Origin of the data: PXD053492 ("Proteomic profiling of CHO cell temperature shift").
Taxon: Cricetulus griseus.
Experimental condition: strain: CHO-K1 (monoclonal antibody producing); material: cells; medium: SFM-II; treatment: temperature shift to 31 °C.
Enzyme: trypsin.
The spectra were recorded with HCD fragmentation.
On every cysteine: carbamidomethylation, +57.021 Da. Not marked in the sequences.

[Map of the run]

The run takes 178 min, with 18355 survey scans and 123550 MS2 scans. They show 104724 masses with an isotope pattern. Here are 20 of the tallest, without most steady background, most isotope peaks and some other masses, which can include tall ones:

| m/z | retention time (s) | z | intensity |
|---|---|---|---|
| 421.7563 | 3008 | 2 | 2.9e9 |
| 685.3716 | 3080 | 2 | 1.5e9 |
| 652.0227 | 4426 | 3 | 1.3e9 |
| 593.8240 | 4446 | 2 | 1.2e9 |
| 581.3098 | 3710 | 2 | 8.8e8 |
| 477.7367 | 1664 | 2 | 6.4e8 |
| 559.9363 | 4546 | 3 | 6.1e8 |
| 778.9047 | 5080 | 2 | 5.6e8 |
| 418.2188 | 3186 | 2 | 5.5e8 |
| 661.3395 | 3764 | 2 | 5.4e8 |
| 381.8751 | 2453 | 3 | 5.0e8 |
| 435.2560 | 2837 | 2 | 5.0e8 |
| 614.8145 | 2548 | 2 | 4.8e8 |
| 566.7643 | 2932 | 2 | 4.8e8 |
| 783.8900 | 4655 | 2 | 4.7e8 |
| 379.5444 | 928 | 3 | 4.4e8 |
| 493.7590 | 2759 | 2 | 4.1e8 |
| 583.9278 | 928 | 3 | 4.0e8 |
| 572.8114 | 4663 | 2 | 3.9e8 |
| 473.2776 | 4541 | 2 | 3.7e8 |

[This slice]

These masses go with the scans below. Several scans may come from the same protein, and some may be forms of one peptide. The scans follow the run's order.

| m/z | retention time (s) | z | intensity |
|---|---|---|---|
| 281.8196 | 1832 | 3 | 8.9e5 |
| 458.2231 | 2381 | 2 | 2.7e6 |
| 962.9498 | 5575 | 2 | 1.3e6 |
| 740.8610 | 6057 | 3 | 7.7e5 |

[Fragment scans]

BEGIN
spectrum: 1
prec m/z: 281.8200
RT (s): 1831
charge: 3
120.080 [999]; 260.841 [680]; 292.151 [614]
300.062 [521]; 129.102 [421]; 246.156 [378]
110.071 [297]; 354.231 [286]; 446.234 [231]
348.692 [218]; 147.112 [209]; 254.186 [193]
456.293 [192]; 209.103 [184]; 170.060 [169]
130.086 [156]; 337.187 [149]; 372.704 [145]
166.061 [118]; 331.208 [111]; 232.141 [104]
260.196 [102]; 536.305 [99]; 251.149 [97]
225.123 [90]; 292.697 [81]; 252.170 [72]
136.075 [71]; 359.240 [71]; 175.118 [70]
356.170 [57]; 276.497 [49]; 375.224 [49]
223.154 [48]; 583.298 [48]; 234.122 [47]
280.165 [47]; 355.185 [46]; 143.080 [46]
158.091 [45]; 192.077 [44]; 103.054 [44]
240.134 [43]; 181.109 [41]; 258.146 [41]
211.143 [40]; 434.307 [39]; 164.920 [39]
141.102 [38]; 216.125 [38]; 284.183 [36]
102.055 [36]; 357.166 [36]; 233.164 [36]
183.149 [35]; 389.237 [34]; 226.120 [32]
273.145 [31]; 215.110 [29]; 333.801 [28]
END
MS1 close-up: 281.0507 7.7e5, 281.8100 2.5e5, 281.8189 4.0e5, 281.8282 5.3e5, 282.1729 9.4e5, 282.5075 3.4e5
Match: FLHDVGR 0.99
What each peak is: 175.118 -> y1; 232.141 -> y2; 331.208 -> y3; 446.234 -> y4; 583.298 -> y5; 292.151 -> y5^2; 348.692 -> y6^2; 158.091 -> y1-NH3; 215.110 -> y2-NH3; 233.164 -> a2; 110.071 -> H immonium; 120.080 -> F immonium

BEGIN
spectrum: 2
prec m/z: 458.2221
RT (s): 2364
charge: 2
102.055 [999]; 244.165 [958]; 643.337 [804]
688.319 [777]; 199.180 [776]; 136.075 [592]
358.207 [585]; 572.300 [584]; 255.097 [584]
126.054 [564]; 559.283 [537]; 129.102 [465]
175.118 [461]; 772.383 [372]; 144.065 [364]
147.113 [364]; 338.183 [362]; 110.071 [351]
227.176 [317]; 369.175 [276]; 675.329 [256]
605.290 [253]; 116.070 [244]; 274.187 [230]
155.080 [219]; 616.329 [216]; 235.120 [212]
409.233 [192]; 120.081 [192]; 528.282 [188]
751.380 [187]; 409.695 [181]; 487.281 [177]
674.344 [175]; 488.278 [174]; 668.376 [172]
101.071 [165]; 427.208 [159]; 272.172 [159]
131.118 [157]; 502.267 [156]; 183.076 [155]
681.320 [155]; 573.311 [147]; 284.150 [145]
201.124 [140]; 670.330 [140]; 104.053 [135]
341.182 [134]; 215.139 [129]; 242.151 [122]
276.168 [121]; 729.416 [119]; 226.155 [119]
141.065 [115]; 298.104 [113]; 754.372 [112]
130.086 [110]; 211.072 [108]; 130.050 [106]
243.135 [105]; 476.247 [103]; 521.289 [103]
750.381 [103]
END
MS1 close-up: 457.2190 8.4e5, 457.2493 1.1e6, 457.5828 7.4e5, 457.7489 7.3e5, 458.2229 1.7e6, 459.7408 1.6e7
Match: (ac)-TEADVNPK 0.99
What each peak is: 147.113 -> y1; 244.165 -> y2; 358.207 -> y3; 572.300 -> y5; 643.337 -> y6; 772.383 -> y7; 144.065 -> b1; 129.102 -> y1-H2O; 130.086 -> y1-NH3; 226.155 -> y2-H2O; 341.182 -> y3-NH3; 754.372 -> y7-H2O; 255.097 -> b2-H2O; 116.070 -> a1; 102.055 -> E immonium

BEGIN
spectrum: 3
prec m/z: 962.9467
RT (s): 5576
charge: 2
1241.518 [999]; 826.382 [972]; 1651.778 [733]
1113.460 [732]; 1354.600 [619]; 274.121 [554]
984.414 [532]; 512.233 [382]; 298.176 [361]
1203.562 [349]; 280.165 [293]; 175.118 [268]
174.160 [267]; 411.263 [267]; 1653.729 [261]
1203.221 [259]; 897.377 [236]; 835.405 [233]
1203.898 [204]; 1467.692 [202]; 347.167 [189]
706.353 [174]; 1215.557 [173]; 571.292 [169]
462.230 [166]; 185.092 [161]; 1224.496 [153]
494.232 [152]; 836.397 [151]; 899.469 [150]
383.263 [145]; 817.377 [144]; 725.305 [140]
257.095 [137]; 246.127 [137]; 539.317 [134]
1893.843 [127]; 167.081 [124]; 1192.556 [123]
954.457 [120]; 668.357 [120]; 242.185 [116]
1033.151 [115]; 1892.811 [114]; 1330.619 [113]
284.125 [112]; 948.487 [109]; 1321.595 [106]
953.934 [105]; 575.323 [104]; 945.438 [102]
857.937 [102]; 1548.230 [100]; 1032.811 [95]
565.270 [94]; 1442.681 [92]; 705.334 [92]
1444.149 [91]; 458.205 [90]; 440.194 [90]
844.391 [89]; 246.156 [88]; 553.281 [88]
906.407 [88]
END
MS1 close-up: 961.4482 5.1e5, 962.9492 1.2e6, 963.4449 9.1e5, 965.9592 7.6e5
Match: LCPSLLQESATCAFGDR 0.99
What each peak is: 175.118 -> y1; 347.167 -> y3; 494.232 -> y4; 565.270 -> y5; 725.305 -> y6; 897.377 -> y8; 984.414 -> y9; 1113.460 -> y10; 1241.518 -> y11; 1354.600 -> y12; 1467.692 -> y13; 1651.778 -> y15; 826.382 -> y15^2; 906.407 -> y16^2; 274.121 -> b2; 458.205 -> b4; 571.292 -> b5; 1224.496 -> y11-NH3; 817.377 -> y15-H2O^2; 440.194 -> b4-H2O; 553.281 -> b5-H2O; 246.127 -> a2; 953.934 -> prec-H2O^2; 167.081 -> internal PS-H2O; 185.092 -> internal PS; 280.165 -> internal PSL-H2O; 298.176 -> internal PSL; 539.317 -> internal PSLLQ; 668.357 -> internal PSLLQE
Probably mixed in: LKPGEIDPNPETKPARPDPIDMDEDELEMLSEAR (4+, m/z 962.71): 242.185 -> b2; 246.156 -> y2; 462.230 -> y4; 706.353 -> y6; 1192.556 -> y10; 1321.595 -> y11; 1892.811 -> y16

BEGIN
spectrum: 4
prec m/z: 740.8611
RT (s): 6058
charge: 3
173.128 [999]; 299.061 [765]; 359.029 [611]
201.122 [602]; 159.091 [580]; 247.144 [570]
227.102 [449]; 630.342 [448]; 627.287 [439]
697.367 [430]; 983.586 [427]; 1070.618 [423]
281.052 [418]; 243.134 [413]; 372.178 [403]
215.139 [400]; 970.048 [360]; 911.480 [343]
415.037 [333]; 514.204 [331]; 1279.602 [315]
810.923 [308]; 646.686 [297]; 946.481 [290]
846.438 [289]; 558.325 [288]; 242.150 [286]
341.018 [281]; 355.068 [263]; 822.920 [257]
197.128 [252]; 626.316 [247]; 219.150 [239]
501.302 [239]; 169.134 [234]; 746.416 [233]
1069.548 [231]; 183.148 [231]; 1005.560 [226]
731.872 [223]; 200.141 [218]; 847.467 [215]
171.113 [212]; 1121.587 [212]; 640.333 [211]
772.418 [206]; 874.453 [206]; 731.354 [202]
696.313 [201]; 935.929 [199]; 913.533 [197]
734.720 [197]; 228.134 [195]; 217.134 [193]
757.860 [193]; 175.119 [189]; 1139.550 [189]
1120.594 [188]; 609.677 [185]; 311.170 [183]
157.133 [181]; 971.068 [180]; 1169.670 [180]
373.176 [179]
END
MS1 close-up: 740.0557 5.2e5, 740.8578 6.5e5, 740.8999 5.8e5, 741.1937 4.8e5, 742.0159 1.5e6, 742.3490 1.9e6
Match: none found

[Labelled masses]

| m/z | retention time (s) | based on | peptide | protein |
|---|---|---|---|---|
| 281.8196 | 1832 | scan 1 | FLHDVGR | Dus3l |
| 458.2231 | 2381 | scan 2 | (ac)-TEADVNPK | NHP2-like protein 1 (A0A8C2QKX5) |
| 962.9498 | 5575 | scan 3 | LCPSLLQESATCAFGDR | Dus3l |
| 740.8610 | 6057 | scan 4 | unlabelled | - |

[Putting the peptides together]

- Scans 1 and 3: 2 peptides of tRNA-dihydrouridine(47) synthase [NAD(P)(+)] (Dus3l, A0A9J7FZ33). These scans cover residues 122-138 and 141-147 of its 697 residues.